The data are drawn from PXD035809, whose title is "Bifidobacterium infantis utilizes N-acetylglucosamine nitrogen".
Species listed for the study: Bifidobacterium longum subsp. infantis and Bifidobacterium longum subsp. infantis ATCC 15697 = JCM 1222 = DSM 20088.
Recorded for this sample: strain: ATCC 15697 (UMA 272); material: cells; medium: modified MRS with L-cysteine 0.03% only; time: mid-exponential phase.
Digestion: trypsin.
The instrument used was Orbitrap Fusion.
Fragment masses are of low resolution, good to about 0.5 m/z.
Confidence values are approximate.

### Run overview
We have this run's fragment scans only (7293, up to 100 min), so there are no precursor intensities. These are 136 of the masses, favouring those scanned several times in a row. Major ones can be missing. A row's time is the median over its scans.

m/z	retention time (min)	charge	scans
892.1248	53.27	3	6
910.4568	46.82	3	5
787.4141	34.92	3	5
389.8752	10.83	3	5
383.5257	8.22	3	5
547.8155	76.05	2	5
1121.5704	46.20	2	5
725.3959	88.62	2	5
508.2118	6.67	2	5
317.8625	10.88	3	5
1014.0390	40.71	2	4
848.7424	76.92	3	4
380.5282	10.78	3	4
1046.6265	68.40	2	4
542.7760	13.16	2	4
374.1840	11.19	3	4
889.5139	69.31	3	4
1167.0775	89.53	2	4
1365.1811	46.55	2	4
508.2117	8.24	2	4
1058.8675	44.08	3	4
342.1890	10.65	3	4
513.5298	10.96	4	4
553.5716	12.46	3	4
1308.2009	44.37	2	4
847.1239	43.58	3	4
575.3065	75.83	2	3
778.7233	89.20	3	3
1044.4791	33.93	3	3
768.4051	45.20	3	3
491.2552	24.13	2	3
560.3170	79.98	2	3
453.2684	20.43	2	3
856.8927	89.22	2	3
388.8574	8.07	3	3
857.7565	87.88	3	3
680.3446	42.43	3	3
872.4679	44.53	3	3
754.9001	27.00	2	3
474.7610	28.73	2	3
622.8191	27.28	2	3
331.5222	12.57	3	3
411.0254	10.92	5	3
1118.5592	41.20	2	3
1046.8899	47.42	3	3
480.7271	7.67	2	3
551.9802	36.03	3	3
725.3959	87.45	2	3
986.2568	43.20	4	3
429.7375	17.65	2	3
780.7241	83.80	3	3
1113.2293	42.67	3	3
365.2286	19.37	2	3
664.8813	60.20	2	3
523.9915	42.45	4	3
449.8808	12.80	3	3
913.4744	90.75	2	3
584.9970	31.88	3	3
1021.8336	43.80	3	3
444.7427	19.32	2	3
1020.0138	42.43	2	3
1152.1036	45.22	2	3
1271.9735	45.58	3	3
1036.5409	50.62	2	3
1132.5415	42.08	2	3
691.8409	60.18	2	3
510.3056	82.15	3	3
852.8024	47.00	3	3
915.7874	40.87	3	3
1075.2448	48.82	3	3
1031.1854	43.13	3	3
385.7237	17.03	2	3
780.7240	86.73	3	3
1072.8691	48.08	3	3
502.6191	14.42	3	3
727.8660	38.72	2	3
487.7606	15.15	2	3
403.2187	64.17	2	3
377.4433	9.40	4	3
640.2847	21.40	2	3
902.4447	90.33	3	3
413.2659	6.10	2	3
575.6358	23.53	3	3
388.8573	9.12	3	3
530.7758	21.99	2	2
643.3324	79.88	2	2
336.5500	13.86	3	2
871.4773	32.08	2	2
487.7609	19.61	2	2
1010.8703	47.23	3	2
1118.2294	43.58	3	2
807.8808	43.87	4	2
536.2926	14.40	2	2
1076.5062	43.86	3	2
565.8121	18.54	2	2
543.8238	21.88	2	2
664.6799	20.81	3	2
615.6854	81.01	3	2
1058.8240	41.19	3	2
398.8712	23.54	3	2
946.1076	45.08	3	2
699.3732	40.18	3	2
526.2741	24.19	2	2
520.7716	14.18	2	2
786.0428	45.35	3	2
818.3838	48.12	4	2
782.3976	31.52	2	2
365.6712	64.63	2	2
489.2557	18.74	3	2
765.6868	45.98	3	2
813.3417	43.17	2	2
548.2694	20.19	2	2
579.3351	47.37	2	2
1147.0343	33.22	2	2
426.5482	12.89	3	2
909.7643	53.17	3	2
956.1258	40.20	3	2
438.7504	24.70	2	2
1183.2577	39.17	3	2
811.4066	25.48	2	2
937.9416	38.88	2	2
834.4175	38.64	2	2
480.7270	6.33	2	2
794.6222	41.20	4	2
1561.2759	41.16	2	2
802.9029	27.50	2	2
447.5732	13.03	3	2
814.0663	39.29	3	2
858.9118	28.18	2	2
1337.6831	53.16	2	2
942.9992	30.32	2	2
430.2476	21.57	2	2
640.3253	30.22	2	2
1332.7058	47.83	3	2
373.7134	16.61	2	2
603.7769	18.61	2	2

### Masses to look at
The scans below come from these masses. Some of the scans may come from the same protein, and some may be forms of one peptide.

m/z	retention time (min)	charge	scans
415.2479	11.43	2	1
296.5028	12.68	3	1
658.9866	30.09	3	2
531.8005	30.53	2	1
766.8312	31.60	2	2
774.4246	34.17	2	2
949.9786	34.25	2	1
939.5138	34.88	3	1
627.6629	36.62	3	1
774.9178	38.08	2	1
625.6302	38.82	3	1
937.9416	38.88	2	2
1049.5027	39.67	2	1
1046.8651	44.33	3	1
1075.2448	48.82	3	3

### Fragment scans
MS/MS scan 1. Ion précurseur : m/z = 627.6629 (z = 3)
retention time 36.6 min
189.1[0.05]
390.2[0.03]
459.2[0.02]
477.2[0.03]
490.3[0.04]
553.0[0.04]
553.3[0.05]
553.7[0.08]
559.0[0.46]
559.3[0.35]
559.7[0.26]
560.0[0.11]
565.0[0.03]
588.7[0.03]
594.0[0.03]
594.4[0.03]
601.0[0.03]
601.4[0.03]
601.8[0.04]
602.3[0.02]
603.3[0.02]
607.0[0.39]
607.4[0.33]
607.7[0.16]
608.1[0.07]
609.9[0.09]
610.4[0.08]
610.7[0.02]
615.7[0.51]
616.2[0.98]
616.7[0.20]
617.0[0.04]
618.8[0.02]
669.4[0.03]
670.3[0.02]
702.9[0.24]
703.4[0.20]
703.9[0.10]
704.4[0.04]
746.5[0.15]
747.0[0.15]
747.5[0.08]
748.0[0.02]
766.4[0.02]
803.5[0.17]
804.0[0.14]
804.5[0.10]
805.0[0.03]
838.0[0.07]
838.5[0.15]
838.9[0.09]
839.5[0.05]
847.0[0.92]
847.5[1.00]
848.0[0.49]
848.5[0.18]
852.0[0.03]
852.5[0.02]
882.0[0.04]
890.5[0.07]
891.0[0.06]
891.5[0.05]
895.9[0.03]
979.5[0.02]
Proposed sequence: TSSNSPIIDALIDAAHAGK
Estimated confidence: 99%
Interpreted peaks:
189.1 → b(2)
390.2 → b(4)
459.2 → b(5)-H2O
477.2 → b(5)
607.0 → b(12)^2
702.9 → y(14)^2
746.5 → y(15)^2
803.5 → y(16)^2
847.0 → y(17)^2
890.5 → y(18)^2

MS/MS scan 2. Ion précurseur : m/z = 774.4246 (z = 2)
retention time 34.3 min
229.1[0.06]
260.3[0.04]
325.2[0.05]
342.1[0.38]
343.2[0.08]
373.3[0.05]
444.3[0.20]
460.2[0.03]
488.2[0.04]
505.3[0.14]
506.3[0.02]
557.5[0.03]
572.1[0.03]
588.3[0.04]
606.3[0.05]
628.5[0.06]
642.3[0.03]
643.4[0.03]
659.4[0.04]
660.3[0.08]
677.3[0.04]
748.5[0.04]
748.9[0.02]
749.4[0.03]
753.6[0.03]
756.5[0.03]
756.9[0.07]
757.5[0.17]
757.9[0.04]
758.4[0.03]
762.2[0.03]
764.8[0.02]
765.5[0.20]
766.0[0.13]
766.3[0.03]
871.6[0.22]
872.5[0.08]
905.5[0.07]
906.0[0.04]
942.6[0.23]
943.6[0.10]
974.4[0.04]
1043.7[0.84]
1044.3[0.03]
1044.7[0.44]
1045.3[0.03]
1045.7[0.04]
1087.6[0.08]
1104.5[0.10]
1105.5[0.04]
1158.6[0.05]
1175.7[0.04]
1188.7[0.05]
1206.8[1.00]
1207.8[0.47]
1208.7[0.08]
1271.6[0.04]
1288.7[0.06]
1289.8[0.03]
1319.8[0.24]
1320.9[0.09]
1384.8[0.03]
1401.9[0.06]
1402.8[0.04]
Proposed sequence: NNLYTANEAIALLK
Estimated confidence: 99%
Interpreted peaks:
229.1 → b(2)
260.3 → y(2)
325.2 → b(3)-NH3
342.1 → b(3)
373.3 → y(3)
444.3 → y(4)
488.2 → b(4)-NH3
505.3 → b(4)
506.3 → b(4) M+1
557.5 → y(5)
588.3 → b(5)-H2O
606.3 → b(5)
628.5 → y(6)
659.4 → b(6)-H2O
660.3 → b(6)-NH3
677.3 → b(6)
757.5 → y(7)
765.5 → precursor-H2O^2
871.6 → y(8)
872.5 → y(8) M+1
942.6 → y(9)
943.6 → y(9) M+1
974.4 → b(9)-NH3
1043.7 → y(10)
1087.6 → b(10)-NH3
1104.5 → b(10)
1105.5 → b(10) M+1
1158.6 → b(11)-NH3
1175.7 → b(11)
1188.7 → y(11)-H2O
1206.8 → y(11)
1207.8 → y(11) M+1
1271.6 → b(12)-NH3
1288.7 → b(12)
1289.8 → b(12) M+1
1319.8 → y(12)
1320.9 → y(12) M+1
1384.8 → b(13)-NH3
1401.9 → b(13)
1402.8 → b(13) M+1

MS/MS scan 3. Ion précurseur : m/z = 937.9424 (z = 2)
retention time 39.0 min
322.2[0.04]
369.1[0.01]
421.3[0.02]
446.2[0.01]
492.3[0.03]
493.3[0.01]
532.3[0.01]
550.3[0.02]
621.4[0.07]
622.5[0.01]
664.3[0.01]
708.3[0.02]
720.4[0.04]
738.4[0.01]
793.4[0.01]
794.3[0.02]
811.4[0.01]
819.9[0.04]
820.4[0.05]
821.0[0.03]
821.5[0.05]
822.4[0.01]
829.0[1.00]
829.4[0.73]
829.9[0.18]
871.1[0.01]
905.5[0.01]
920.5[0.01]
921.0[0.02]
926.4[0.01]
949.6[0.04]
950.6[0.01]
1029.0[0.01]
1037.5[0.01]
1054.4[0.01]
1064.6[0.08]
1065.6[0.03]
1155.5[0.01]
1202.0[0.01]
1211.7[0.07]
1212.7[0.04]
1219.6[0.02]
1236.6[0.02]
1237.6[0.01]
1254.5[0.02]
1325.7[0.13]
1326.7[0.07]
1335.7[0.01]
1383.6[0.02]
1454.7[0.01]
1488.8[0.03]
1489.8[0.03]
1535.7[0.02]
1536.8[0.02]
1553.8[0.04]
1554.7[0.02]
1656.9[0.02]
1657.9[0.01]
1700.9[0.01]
Proposed sequence: SMPAYNFDQTVEAVFR
Estimated confidence: 99%
Interpreted peaks:
322.2 → y(2)
421.3 → y(3)
492.3 → y(4)
493.3 → y(4) M+1
621.4 → y(5)
622.5 → y(5) M+1
720.4 → y(6)
794.3 → b(7)-NH3
819.9 → y(14)-H2O^2
821.5 → y(7)
822.4 → y(7) M+1
829.0 → y(14)^2
926.4 → b(8)
949.6 → y(8)
950.6 → y(8) M+1
1054.4 → b(9)
1064.6 → y(9)
1065.6 → y(9) M+1
1155.5 → b(10)
1211.7 → y(10)
1212.7 → y(10) M+1
1325.7 → y(11)
1326.7 → y(11) M+1
1454.7 → b(13)
1488.8 → y(12)
1489.8 → y(12) M+1
1553.8 → b(14)
1554.7 → b(14) M+1
1700.9 → b(15)

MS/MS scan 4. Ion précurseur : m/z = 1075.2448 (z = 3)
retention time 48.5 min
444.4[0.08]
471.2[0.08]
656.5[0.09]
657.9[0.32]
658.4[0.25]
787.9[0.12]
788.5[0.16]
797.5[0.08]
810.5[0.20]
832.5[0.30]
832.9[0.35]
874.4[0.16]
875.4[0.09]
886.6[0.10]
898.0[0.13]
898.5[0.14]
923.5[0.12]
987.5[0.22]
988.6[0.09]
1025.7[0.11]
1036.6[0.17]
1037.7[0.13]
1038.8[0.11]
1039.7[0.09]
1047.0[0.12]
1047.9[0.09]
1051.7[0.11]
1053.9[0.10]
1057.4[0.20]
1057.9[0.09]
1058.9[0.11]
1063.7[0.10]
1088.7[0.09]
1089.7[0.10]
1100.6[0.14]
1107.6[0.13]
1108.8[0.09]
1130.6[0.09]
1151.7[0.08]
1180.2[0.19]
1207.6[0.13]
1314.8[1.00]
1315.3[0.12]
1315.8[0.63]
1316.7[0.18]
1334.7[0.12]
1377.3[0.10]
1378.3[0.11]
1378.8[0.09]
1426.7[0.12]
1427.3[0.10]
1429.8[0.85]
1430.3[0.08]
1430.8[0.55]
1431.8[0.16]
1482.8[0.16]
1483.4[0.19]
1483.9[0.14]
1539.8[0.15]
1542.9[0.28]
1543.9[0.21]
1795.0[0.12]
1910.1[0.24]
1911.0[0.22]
Proposed sequence: ALATNPEILLADEATSALDPETTTEVLALLK
Estimated confidence: 90%
Interpreted peaks:
444.4 → y(4)
471.2 → b(5)
656.5 → y(6)
657.9 → y(12)^2
810.5 → b(8)
832.9 → b(17)-H2O^2
886.6 → y(8)
898.0 → b(18)^2
923.5 → b(9)
987.5 → y(9)
988.6 → y(9) M+1
1036.6 → b(10)
1037.7 → b(10) M+1
1088.7 → y(10)
1089.7 → b(11)-H2O
1107.6 → b(11)
1108.8 → b(11) M+1
1207.6 → y(23)^2
1314.8 → y(12)
1377.3 → y(26)^2
1429.8 → y(13)
1482.8 → b(29)^2
1539.8 → b(30)^2
1542.9 → y(14)
1543.9 → y(14) M+1
1795.0 → b(18)
1910.1 → b(19)
1911.0 → b(19) M+1

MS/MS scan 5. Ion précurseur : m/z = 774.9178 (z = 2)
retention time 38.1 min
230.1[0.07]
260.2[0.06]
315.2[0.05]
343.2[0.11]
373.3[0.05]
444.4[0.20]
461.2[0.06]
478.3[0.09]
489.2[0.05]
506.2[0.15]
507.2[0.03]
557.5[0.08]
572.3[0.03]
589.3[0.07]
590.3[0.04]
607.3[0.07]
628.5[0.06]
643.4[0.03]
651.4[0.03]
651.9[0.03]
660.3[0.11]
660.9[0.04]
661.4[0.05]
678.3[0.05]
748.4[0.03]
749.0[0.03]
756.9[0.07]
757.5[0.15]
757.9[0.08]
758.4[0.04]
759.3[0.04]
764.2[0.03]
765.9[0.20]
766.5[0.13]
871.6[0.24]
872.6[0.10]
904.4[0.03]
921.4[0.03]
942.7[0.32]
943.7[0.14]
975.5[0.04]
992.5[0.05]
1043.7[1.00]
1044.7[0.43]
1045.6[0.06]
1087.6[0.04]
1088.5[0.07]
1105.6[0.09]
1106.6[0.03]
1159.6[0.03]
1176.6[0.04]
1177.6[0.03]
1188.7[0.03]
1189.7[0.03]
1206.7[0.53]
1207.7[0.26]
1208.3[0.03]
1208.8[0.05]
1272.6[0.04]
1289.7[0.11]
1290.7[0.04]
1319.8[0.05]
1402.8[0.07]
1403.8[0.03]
Relative to scan 2, the neutral mass is about 0.99 Da heavier. The peaks in common include that scan's y(5), y(6), y(7), y(8), y(9), y(10), y(11) and y(12).
Proposed sequence: NN(+0.98)LYTANEAIALLK
Estimated confidence: 80%
Other possibilities: N(+0.98)NLYTANEAIALLK, probability 15%
Interpreted peaks, assuming the first:
230.1 → b(2)
260.2 → y(2)
315.2 → a(3)
343.2 → b(3)
373.3 → y(3)
444.4 → y(4)
478.3 → a(4)
489.2 → b(4)-NH3
506.2 → b(4)
507.2 → b(4) M+1
557.5 → y(5)
589.3 → b(5)-H2O
607.3 → b(5)
628.5 → y(6)
660.3 → b(6)-H2O
678.3 → b(6)
757.5 → y(7)
765.9 → precursor-H2O^2
871.6 → y(8)
872.6 → y(8) M+1
904.4 → b(8)-NH3
921.4 → b(8)
942.7 → y(9)
943.7 → y(9) M+1
975.5 → b(9)-NH3
992.5 → b(9)
1043.7 → y(10)
1044.7 → y(10) M+1
1087.6 → b(10)-H2O
1088.5 → b(10)-NH3
1105.6 → b(10)
1106.6 → b(10) M+1
1159.6 → b(11)-NH3
1176.6 → b(11)
1177.6 → b(11) M+1
1188.7 → y(11)-H2O
1206.7 → y(11)
1207.7 → y(11) M+1
1272.6 → b(12)-NH3
1289.7 → b(12)
1290.7 → b(12) M+1
1319.8 → y(12)
1402.8 → b(13)
1403.8 → b(13) M+1

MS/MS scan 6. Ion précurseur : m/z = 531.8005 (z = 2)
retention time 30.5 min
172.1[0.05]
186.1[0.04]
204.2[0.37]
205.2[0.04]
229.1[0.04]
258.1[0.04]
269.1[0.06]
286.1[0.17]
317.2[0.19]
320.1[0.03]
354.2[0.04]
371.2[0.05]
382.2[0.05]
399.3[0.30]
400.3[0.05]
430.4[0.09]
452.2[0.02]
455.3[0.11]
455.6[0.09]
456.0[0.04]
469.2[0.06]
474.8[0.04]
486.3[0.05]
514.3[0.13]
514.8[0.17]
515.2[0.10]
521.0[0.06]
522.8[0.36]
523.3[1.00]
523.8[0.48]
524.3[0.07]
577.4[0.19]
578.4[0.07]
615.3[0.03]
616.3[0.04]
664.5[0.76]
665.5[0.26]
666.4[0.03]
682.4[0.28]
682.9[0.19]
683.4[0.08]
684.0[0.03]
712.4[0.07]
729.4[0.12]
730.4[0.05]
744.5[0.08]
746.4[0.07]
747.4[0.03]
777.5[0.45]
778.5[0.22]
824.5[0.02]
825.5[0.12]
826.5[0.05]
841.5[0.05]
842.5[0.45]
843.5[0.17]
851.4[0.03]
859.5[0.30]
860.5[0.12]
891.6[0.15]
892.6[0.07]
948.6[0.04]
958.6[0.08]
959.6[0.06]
Proposed sequence: NGNLSFLIGK
Estimated confidence: 99%
Interpreted peaks:
172.1 → b(2)
186.1 → y(2)-H2O
204.2 → y(2)
258.1 → a(3)
269.1 → b(3)-NH3
286.1 → b(3)
317.2 → y(3)
371.2 → a(4)
382.2 → b(4)-NH3
399.3 → b(4)
400.3 → b(4) M+1
430.4 → y(4)
469.2 → b(5)-NH3
474.8 → y(9)^2
486.3 → b(5)
522.8 → precursor-H2O^2
577.4 → y(5)
578.4 → y(5) M+1
615.3 → b(6)-H2O
616.3 → b(6)-NH3
664.5 → y(6)
665.5 → y(6) M+1
729.4 → b(7)-NH3
730.4 → b(7)-NH3 M+1
746.4 → b(7)
747.4 → b(7) M+1
777.5 → y(7)
778.5 → y(7) M+1
841.5 → b(8)-H2O
842.5 → b(8)-NH3
843.5 → b(8)-NH3 M+1
859.5 → b(8)
860.5 → b(8) M+1
891.6 → y(8)
892.6 → y(8) M+1
948.6 → y(9)

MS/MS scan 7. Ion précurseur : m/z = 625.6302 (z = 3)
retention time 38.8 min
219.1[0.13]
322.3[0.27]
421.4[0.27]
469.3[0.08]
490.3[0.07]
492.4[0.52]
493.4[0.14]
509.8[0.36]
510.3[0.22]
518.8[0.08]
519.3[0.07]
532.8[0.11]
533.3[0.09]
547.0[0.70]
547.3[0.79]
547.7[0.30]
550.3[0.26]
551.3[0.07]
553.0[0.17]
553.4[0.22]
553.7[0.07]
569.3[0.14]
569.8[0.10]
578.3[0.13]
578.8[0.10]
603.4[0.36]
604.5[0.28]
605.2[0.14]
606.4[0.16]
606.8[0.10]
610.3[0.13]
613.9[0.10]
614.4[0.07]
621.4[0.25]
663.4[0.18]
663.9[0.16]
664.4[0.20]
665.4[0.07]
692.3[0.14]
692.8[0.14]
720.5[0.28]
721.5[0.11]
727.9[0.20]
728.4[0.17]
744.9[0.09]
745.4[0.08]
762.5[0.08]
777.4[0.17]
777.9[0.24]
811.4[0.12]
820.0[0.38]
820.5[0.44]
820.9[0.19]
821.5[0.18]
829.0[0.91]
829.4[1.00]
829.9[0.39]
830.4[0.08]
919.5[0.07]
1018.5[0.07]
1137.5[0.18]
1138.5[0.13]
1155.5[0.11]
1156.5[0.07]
Same neutral mass as scan 3, in a different charge state and at about the same time. The peaks in common include scan 3's b(10), y(2), y(3), y(4), y(5), y(6), y(7) and y(14)^2.
Proposed sequence: SMPAYNFDQTVEAVFR
Estimated confidence: 99%
Interpreted peaks:
219.1 → b(2)
322.3 → y(2)
421.4 → y(3)
492.4 → y(4)
493.4 → y(4) M+1
518.8 → b(9)-H2O^2
532.8 → y(9)^2
550.3 → b(5)
551.3 → b(5) M+1
569.3 → b(10)-H2O^2
578.3 → b(10)^2
603.4 → y(5)-H2O
606.4 → y(10)^2
621.4 → y(5)
663.4 → y(11)^2
664.4 → b(6)
665.4 → b(6) M+1
692.3 → b(12)^2
720.5 → y(6)
721.5 → y(6) M+1
727.9 → b(13)^2
744.9 → y(12)^2
777.4 → b(14)^2
811.4 → b(7)
820.0 → y(14)-H2O^2
821.5 → y(7)
829.0 → y(14)^2
1137.5 → b(10)-H2O
1138.5 → b(10)-H2O M+1
1155.5 → b(10)
1156.5 → b(10) M+1

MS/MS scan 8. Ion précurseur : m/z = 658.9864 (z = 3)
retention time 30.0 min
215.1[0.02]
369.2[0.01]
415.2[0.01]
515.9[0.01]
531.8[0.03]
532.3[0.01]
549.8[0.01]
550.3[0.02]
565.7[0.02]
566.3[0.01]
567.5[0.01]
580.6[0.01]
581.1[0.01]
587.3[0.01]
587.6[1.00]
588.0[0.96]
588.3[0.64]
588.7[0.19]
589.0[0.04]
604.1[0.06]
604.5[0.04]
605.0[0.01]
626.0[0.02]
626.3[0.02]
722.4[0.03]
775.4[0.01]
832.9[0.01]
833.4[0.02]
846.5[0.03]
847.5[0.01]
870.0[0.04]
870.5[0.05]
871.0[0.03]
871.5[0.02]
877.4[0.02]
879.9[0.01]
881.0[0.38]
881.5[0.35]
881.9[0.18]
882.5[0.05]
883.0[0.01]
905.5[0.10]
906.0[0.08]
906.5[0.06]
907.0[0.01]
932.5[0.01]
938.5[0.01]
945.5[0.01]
Proposed sequence: ATEATEAGADIVGDDDLIAK
Estimated confidence: 60%
Interpreted peaks:
587.6 → y(11)^2
846.5 → y(8)
847.5 → y(8) M+1
870.5 → b(18)-H2O^2
906.0 → b(19)-H2O^2

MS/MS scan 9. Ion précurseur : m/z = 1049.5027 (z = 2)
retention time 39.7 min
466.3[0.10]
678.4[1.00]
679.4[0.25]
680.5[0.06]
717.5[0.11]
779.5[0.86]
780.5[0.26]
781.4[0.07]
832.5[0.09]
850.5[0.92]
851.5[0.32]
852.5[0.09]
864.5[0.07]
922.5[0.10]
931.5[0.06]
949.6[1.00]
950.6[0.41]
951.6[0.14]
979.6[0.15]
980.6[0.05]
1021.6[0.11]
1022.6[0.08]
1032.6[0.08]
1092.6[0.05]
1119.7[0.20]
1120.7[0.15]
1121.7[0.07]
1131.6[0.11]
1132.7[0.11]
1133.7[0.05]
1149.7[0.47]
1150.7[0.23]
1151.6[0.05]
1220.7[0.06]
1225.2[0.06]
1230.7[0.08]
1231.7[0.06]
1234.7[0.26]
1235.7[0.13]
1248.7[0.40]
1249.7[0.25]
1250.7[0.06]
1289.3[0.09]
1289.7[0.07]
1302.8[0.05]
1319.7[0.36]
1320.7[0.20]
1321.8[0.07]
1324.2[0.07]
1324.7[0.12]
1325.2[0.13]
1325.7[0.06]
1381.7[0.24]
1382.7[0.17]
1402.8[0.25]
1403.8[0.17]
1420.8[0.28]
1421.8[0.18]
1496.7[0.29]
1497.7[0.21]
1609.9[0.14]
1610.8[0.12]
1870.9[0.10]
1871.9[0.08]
Proposed sequence: VQGGFLDFDAVVATPDMMGK
Estimated confidence: 99%
Interpreted peaks:
466.3 → y(4)
678.4 → y(6)
679.4 → y(6) M+1
717.5 → b(7)
779.5 → y(7)
780.5 → y(7) M+1
832.5 → y(8)-H2O
850.5 → y(8)
851.5 → y(8) M+1
864.5 → b(8)
931.5 → y(9)-H2O
949.6 → y(9)
950.6 → y(9) M+1
979.6 → b(9)
980.6 → b(9) M+1
1032.6 → b(10)-H2O
1119.7 → y(11)
1120.7 → y(11) M+1
1131.6 → b(11)-H2O
1132.7 → b(11)-NH3
1133.7 → b(11)-NH3 M+1
1149.7 → b(11)
1150.7 → b(11) M+1
1220.7 → a(12)
1230.7 → b(12)-H2O
1234.7 → y(12)
1235.7 → y(12) M+1
1248.7 → b(12)
1249.7 → b(12) M+1
1302.8 → b(13)-NH3
1319.7 → b(13)
1320.7 → b(13) M+1
1381.7 → y(13)
1382.7 → y(13) M+1
1402.8 → b(14)-H2O
1420.8 → b(14)
1421.8 → b(14) M+1
1496.7 → y(14)
1497.7 → y(14) M+1
1609.9 → y(15)
1610.8 → y(15) M+1
1870.9 → y(18)
1871.9 → y(18) M+1

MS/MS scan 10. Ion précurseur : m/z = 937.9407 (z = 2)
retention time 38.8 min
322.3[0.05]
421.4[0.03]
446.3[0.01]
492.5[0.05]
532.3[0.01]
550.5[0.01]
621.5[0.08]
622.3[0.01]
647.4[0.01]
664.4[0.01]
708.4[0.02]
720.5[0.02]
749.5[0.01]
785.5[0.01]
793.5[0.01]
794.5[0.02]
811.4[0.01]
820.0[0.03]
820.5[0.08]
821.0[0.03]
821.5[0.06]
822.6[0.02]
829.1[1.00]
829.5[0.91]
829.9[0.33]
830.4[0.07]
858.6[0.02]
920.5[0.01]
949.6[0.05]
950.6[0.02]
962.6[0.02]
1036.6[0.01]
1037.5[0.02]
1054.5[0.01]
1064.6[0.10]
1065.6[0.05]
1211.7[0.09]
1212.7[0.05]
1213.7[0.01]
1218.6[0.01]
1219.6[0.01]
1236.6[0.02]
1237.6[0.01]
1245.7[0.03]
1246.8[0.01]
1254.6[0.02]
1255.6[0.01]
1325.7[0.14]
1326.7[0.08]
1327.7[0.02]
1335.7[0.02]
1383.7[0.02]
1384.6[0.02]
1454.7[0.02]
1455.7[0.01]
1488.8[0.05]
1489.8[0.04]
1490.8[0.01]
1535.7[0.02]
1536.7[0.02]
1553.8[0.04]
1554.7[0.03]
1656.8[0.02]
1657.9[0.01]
The same neutral mass as scan 7, at another charge and at about the same time. Recurring here: scan 7's y(2), y(3), y(4), y(5), y(6), y(7) and y(14)^2.
Proposed sequence: SMPAYNFDQTVEAVFR
Estimated confidence: 99%
Interpreted peaks:
322.3 → y(2)
421.4 → y(3)
492.5 → y(4)
621.5 → y(5)
622.3 → y(5) M+1
720.5 → y(6)
820.0 → y(14)-H2O^2
821.5 → y(7)
822.6 → y(7) M+1
829.1 → y(14)^2
949.6 → y(8)
950.6 → y(8) M+1
1054.5 → b(9)
1064.6 → y(9)
1065.6 → y(9) M+1
1211.7 → y(10)
1212.7 → y(10) M+1
1236.6 → b(11)-H2O
1254.6 → b(11)
1255.6 → b(11) M+1
1325.7 → y(11)
1326.7 → y(11) M+1
1383.7 → b(12)
1384.6 → b(12) M+1
1454.7 → b(13)
1455.7 → b(13) M+1
1488.8 → y(12)
1489.8 → y(12) M+1
1535.7 → b(14)-H2O
1553.8 → b(14)
1554.7 → b(14) M+1

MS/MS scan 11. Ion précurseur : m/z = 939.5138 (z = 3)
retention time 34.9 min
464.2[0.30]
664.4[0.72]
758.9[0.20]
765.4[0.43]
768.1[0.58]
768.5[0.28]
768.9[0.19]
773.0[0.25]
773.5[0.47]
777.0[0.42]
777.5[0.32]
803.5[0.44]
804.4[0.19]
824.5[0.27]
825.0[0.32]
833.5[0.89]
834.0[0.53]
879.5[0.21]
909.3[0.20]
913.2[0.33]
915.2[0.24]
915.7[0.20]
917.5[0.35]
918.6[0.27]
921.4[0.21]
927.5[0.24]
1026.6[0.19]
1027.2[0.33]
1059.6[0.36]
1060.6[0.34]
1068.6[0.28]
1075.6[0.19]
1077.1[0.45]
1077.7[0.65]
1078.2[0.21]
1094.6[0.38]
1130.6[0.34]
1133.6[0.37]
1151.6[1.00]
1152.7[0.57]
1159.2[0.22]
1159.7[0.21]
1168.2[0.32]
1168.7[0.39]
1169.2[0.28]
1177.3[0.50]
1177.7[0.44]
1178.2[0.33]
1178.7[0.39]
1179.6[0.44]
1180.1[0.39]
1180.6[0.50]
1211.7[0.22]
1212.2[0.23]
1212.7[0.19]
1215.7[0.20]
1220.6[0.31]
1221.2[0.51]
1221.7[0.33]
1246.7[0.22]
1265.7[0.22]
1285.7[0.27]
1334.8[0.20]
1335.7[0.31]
Proposed sequence: LINALERPTSGTVTVLGTDITSLSETK
Estimated confidence: 90%
Interpreted peaks:
464.2 → y(4)
664.4 → y(6)
765.4 → y(7)
777.0 → b(15)^2
1026.6 → b(20)^2
1077.1 → b(21)^2
1094.6 → y(10)
1151.6 → y(11)
1177.3 → b(23)^2
1211.7 → b(24)-H2O^2
1220.6 → b(24)^2
1246.7 → y(12)-H2O
1334.8 → b(13)-H2O
1335.7 → b(26)^2

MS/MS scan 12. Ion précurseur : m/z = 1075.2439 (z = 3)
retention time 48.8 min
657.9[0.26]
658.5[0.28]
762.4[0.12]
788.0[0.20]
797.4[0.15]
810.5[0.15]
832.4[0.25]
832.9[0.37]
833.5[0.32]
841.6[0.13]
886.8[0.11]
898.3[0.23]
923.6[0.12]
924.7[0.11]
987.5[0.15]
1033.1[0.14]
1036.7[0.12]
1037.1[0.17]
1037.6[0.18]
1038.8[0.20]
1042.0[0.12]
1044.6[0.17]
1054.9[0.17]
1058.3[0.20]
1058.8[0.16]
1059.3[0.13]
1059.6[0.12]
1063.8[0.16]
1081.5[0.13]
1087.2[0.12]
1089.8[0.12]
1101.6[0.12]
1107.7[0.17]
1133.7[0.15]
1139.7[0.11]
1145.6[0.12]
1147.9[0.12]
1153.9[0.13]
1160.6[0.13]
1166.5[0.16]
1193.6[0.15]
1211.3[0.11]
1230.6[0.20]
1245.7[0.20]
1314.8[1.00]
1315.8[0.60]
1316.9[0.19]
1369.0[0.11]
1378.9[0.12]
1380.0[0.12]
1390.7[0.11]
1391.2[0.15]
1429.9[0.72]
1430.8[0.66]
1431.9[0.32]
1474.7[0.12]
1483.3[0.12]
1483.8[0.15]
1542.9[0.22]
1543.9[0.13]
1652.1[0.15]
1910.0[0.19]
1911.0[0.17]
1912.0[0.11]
The same precursor as scan 4 and at about the same time. Shared peaks include that scan's b(10), b(11), b(18)^2, b(19), y(12), y(12)^2, y(13) and y(14).
Proposed sequence: ALATNPEILLADEATSALDPETTTEVLALLK
Estimated confidence: 90%
Interpreted peaks:
657.9 → y(12)^2
762.4 → b(15)^2
810.5 → b(8)
841.6 → b(17)^2
898.3 → b(18)^2
923.6 → b(9)
1036.7 → b(10)
1089.8 → b(11)-H2O
1107.7 → b(11)
1211.3 → b(24)-H2O^2
1314.8 → y(12)
1315.8 → y(12) M+1
1390.7 → b(27)^2
1429.9 → y(13)
1430.8 → y(13) M+1
1542.9 → y(14)
1543.9 → y(14) M+1
1910.0 → b(19)
1911.0 → b(19) M+1

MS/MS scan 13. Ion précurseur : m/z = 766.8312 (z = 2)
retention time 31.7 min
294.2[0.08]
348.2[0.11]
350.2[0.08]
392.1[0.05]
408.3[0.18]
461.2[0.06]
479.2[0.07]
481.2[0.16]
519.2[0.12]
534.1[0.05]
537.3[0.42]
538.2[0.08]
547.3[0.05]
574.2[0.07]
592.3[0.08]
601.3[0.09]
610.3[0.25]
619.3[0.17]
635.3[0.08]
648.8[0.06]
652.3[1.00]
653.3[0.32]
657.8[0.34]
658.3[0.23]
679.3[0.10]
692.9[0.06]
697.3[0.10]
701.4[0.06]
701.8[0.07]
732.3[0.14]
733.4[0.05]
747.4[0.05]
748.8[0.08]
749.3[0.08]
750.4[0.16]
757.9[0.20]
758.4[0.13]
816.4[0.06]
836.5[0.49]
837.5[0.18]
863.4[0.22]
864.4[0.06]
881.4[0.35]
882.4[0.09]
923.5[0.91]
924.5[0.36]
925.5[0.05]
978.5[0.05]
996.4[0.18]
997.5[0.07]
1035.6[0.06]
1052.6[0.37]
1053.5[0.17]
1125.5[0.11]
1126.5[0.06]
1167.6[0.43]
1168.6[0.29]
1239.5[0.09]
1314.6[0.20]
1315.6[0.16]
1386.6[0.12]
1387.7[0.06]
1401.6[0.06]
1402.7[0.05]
Proposed sequence: MSFDESALDENFK
Estimated confidence: 99%
Interpreted peaks:
294.2 → y(2)
348.2 → b(3)-H2O
408.3 → y(3)
481.2 → b(4)
519.2 → y(4)-H2O
537.3 → y(4)
538.2 → y(4) M+1
592.3 → b(5)-H2O
610.3 → b(5)
635.3 → y(5)-NH3
648.8 → y(11)-H2O^2
652.3 → y(5)
653.3 → y(5) M+1
657.8 → y(11)^2
679.3 → b(6)-H2O
697.3 → b(6)
701.4 → y(12)^2
747.4 → y(6)-H2O
750.4 → b(7)-H2O
757.9 → precursor-H2O^2
836.5 → y(7)
837.5 → y(7) M+1
863.4 → b(8)-H2O
881.4 → b(8)
882.4 → b(8) M+1
923.5 → y(8)
924.5 → y(8) M+1
978.5 → b(9)-H2O
996.4 → b(9)
997.5 → b(9) M+1
1035.6 → y(9)-NH3
1052.6 → y(9)
1053.5 → y(9) M+1
1125.5 → b(10)
1126.5 → b(10) M+1
1167.6 → y(10)
1168.6 → y(10) M+1
1239.5 → b(11)
1314.6 → y(11)
1315.6 → y(11) M+1
1386.6 → b(12)
1387.7 → b(12) M+1
1401.6 → y(12)
1402.7 → y(12) M+1

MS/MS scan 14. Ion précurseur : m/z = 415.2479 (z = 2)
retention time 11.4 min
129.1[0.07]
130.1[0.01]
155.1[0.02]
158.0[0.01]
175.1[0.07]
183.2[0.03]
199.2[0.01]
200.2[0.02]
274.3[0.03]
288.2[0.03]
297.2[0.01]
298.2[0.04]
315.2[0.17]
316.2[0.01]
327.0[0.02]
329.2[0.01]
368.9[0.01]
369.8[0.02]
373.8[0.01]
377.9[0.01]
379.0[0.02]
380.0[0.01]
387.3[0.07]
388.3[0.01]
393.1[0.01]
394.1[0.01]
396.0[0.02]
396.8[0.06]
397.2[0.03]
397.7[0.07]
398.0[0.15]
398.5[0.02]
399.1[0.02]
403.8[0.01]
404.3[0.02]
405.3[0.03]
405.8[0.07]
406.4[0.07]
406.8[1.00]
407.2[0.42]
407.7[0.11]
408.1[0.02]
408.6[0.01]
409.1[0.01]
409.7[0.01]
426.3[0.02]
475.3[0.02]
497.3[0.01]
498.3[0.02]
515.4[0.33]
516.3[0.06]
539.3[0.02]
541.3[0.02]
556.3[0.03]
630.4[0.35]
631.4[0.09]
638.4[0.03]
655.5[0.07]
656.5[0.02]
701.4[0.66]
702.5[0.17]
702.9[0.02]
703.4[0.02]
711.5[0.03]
Proposed sequence: KADQLVR
Estimated confidence: 99%
Interpreted peaks:
175.1 → y(1)
183.2 → b(2)-NH3
274.3 → y(2)
298.2 → b(3)-NH3
315.2 → b(3)
387.3 → y(3)
388.3 → y(3) M+1
406.4 → precursor-H2O^2
407.2 → precursor-NH3^2
498.3 → y(4)-NH3
515.4 → y(4)
516.3 → y(4) M+1
539.3 → b(5)-NH3
556.3 → b(5)
630.4 → y(5)
631.4 → y(5) M+1
638.4 → b(6)-NH3
655.5 → b(6)
656.5 → b(6) M+1
701.4 → y(6)
702.5 → y(6) M+1

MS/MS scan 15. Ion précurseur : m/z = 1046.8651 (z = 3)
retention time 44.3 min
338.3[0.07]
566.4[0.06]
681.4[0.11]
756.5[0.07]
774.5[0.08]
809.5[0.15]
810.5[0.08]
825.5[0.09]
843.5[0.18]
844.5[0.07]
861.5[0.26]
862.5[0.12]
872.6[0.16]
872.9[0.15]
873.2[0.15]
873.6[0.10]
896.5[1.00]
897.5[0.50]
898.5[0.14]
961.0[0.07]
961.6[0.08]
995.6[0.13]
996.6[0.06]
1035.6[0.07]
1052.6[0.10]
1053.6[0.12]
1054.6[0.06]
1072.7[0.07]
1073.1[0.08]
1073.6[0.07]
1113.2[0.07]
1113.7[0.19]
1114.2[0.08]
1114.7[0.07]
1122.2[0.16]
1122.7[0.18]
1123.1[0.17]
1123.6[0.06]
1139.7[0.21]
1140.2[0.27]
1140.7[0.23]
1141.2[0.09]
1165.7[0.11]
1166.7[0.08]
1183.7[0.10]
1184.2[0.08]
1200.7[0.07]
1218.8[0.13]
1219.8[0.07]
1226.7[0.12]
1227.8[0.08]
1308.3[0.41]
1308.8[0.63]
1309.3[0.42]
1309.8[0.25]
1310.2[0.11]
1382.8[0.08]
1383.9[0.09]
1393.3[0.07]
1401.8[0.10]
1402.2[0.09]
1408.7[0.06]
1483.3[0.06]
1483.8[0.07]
Proposed sequence: LEITDTTSPFLSQLLADQLGVSQDEVYR
Estimated confidence: 90%
Interpreted peaks:
566.4 → y(4)
681.4 → y(5)
756.5 → b(7)-H2O
774.5 → b(7)
809.5 → y(6)
810.5 → y(6) M+1
843.5 → b(8)-H2O
844.5 → b(8)-H2O M+1
861.5 → b(8)
862.5 → b(8) M+1
896.5 → y(7)
897.5 → y(7) M+1
961.0 → y(17)^2
995.6 → y(8)
996.6 → y(8) M+1
1052.6 → y(9)
1072.7 → b(20)^2
1113.2 → b(21)-H2O^2
1122.2 → b(21)^2
1139.7 → y(20)^2
1165.7 → y(10)
1166.7 → y(10) M+1
1200.7 → b(11)-H2O
1218.8 → b(11)
1219.8 → b(11) M+1
1408.7 → y(12)

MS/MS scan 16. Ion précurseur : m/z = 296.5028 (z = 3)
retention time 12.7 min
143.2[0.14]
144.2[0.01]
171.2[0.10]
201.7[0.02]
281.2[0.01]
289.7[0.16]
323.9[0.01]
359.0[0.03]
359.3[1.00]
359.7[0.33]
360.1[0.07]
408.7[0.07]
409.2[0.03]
Proposed sequence: AVADEVKR
Estimated confidence: 99%
Interpreted peaks:
143.2 → a(2)
171.2 → b(2)
359.3 → y(6)^2
408.7 → y(7)^2

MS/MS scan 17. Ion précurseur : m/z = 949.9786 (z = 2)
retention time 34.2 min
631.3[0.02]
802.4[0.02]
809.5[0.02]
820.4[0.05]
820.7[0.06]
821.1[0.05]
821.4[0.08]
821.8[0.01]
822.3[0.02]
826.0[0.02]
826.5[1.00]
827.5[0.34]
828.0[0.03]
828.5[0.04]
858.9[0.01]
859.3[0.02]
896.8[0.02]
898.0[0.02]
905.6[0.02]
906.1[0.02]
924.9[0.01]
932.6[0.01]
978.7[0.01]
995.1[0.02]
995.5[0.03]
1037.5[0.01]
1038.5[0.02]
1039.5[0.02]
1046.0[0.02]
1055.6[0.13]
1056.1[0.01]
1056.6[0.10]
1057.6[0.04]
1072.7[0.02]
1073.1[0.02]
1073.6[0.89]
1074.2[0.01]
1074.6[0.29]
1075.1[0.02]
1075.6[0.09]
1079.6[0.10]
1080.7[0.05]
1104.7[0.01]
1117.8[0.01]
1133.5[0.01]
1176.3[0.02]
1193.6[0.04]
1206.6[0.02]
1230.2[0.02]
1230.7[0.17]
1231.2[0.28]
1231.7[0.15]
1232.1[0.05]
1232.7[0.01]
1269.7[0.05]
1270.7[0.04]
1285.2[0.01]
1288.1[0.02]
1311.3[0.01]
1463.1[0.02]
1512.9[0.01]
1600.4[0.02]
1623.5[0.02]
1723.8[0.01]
Proposed sequence: ATITSTMNPGVPVDPNTLA
Estimated confidence: 90%
Interpreted peaks:
802.4 → b(8)-H2O
820.4 → b(8)
826.5 → y(8)
827.5 → y(8) M+1
1055.6 → b(11)-H2O
1073.6 → b(11)
1079.6 → y(11)
1080.7 → y(11) M+1
1193.6 → y(12)
1269.7 → b(13)
1270.7 → b(13) M+1

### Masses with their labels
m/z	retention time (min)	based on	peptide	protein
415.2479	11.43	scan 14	KADQLVR	rplA
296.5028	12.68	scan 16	AVADEVKR	rplA
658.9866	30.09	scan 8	ATEATEAGADIVGDDDLIAK (uncertain)	rplA, if the peptide is right
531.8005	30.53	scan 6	NGNLSFLIGK	rplA
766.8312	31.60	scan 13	MSFDESALDENFK	rplA
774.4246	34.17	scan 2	NNLYTANEAIALLK	rplA
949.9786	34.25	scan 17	ATITSTMNPGVPVDPNTLA	rplA
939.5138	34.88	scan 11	LINALERPTSGTVTVLGTDITSLSETK	metN
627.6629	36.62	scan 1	TSSNSPIIDALIDAAHAGK	ppk
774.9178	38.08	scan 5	NN(+0.98)LYTANEAIALLK (site uncertain)	rplA
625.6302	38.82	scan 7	SMPAYNFDQTVEAVFR	rplA
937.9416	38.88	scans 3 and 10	SMPAYNFDQTVEAVFR	rplA
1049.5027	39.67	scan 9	VQGGFLDFDAVVATPDMMGK	rplA
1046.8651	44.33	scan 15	LEITDTTSPFLSQLLADQLGVSQDEVYR	ppk
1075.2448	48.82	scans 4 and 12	ALATNPEILLADEATSALDPETTTEVLALLK	metN

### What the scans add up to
- Scans 1 and 15: 2 peptides of Polyphosphate kinase (ppk, B7GNN0). These scans cover residues 303-330 and 420-438 of its 745 residues.
- Scans 2, 3, 5, 6, 7, 9, 10, 13, 14, 16 and 17: 8 peptides of Large ribosomal subunit protein uL1 (rplA, B7GNJ5). These scans cover residues 18-47, 54-60, 104-123, 168-198 and 212-230 of its 230 residues. Scan 8 may belong here too.
- Scans 4, 11 and 12: 2 peptides of Methionine import ATP-binding protein MetN (metN, Q8G5P8). These scans cover residues 57-83 and 161-191 of its 401 residues.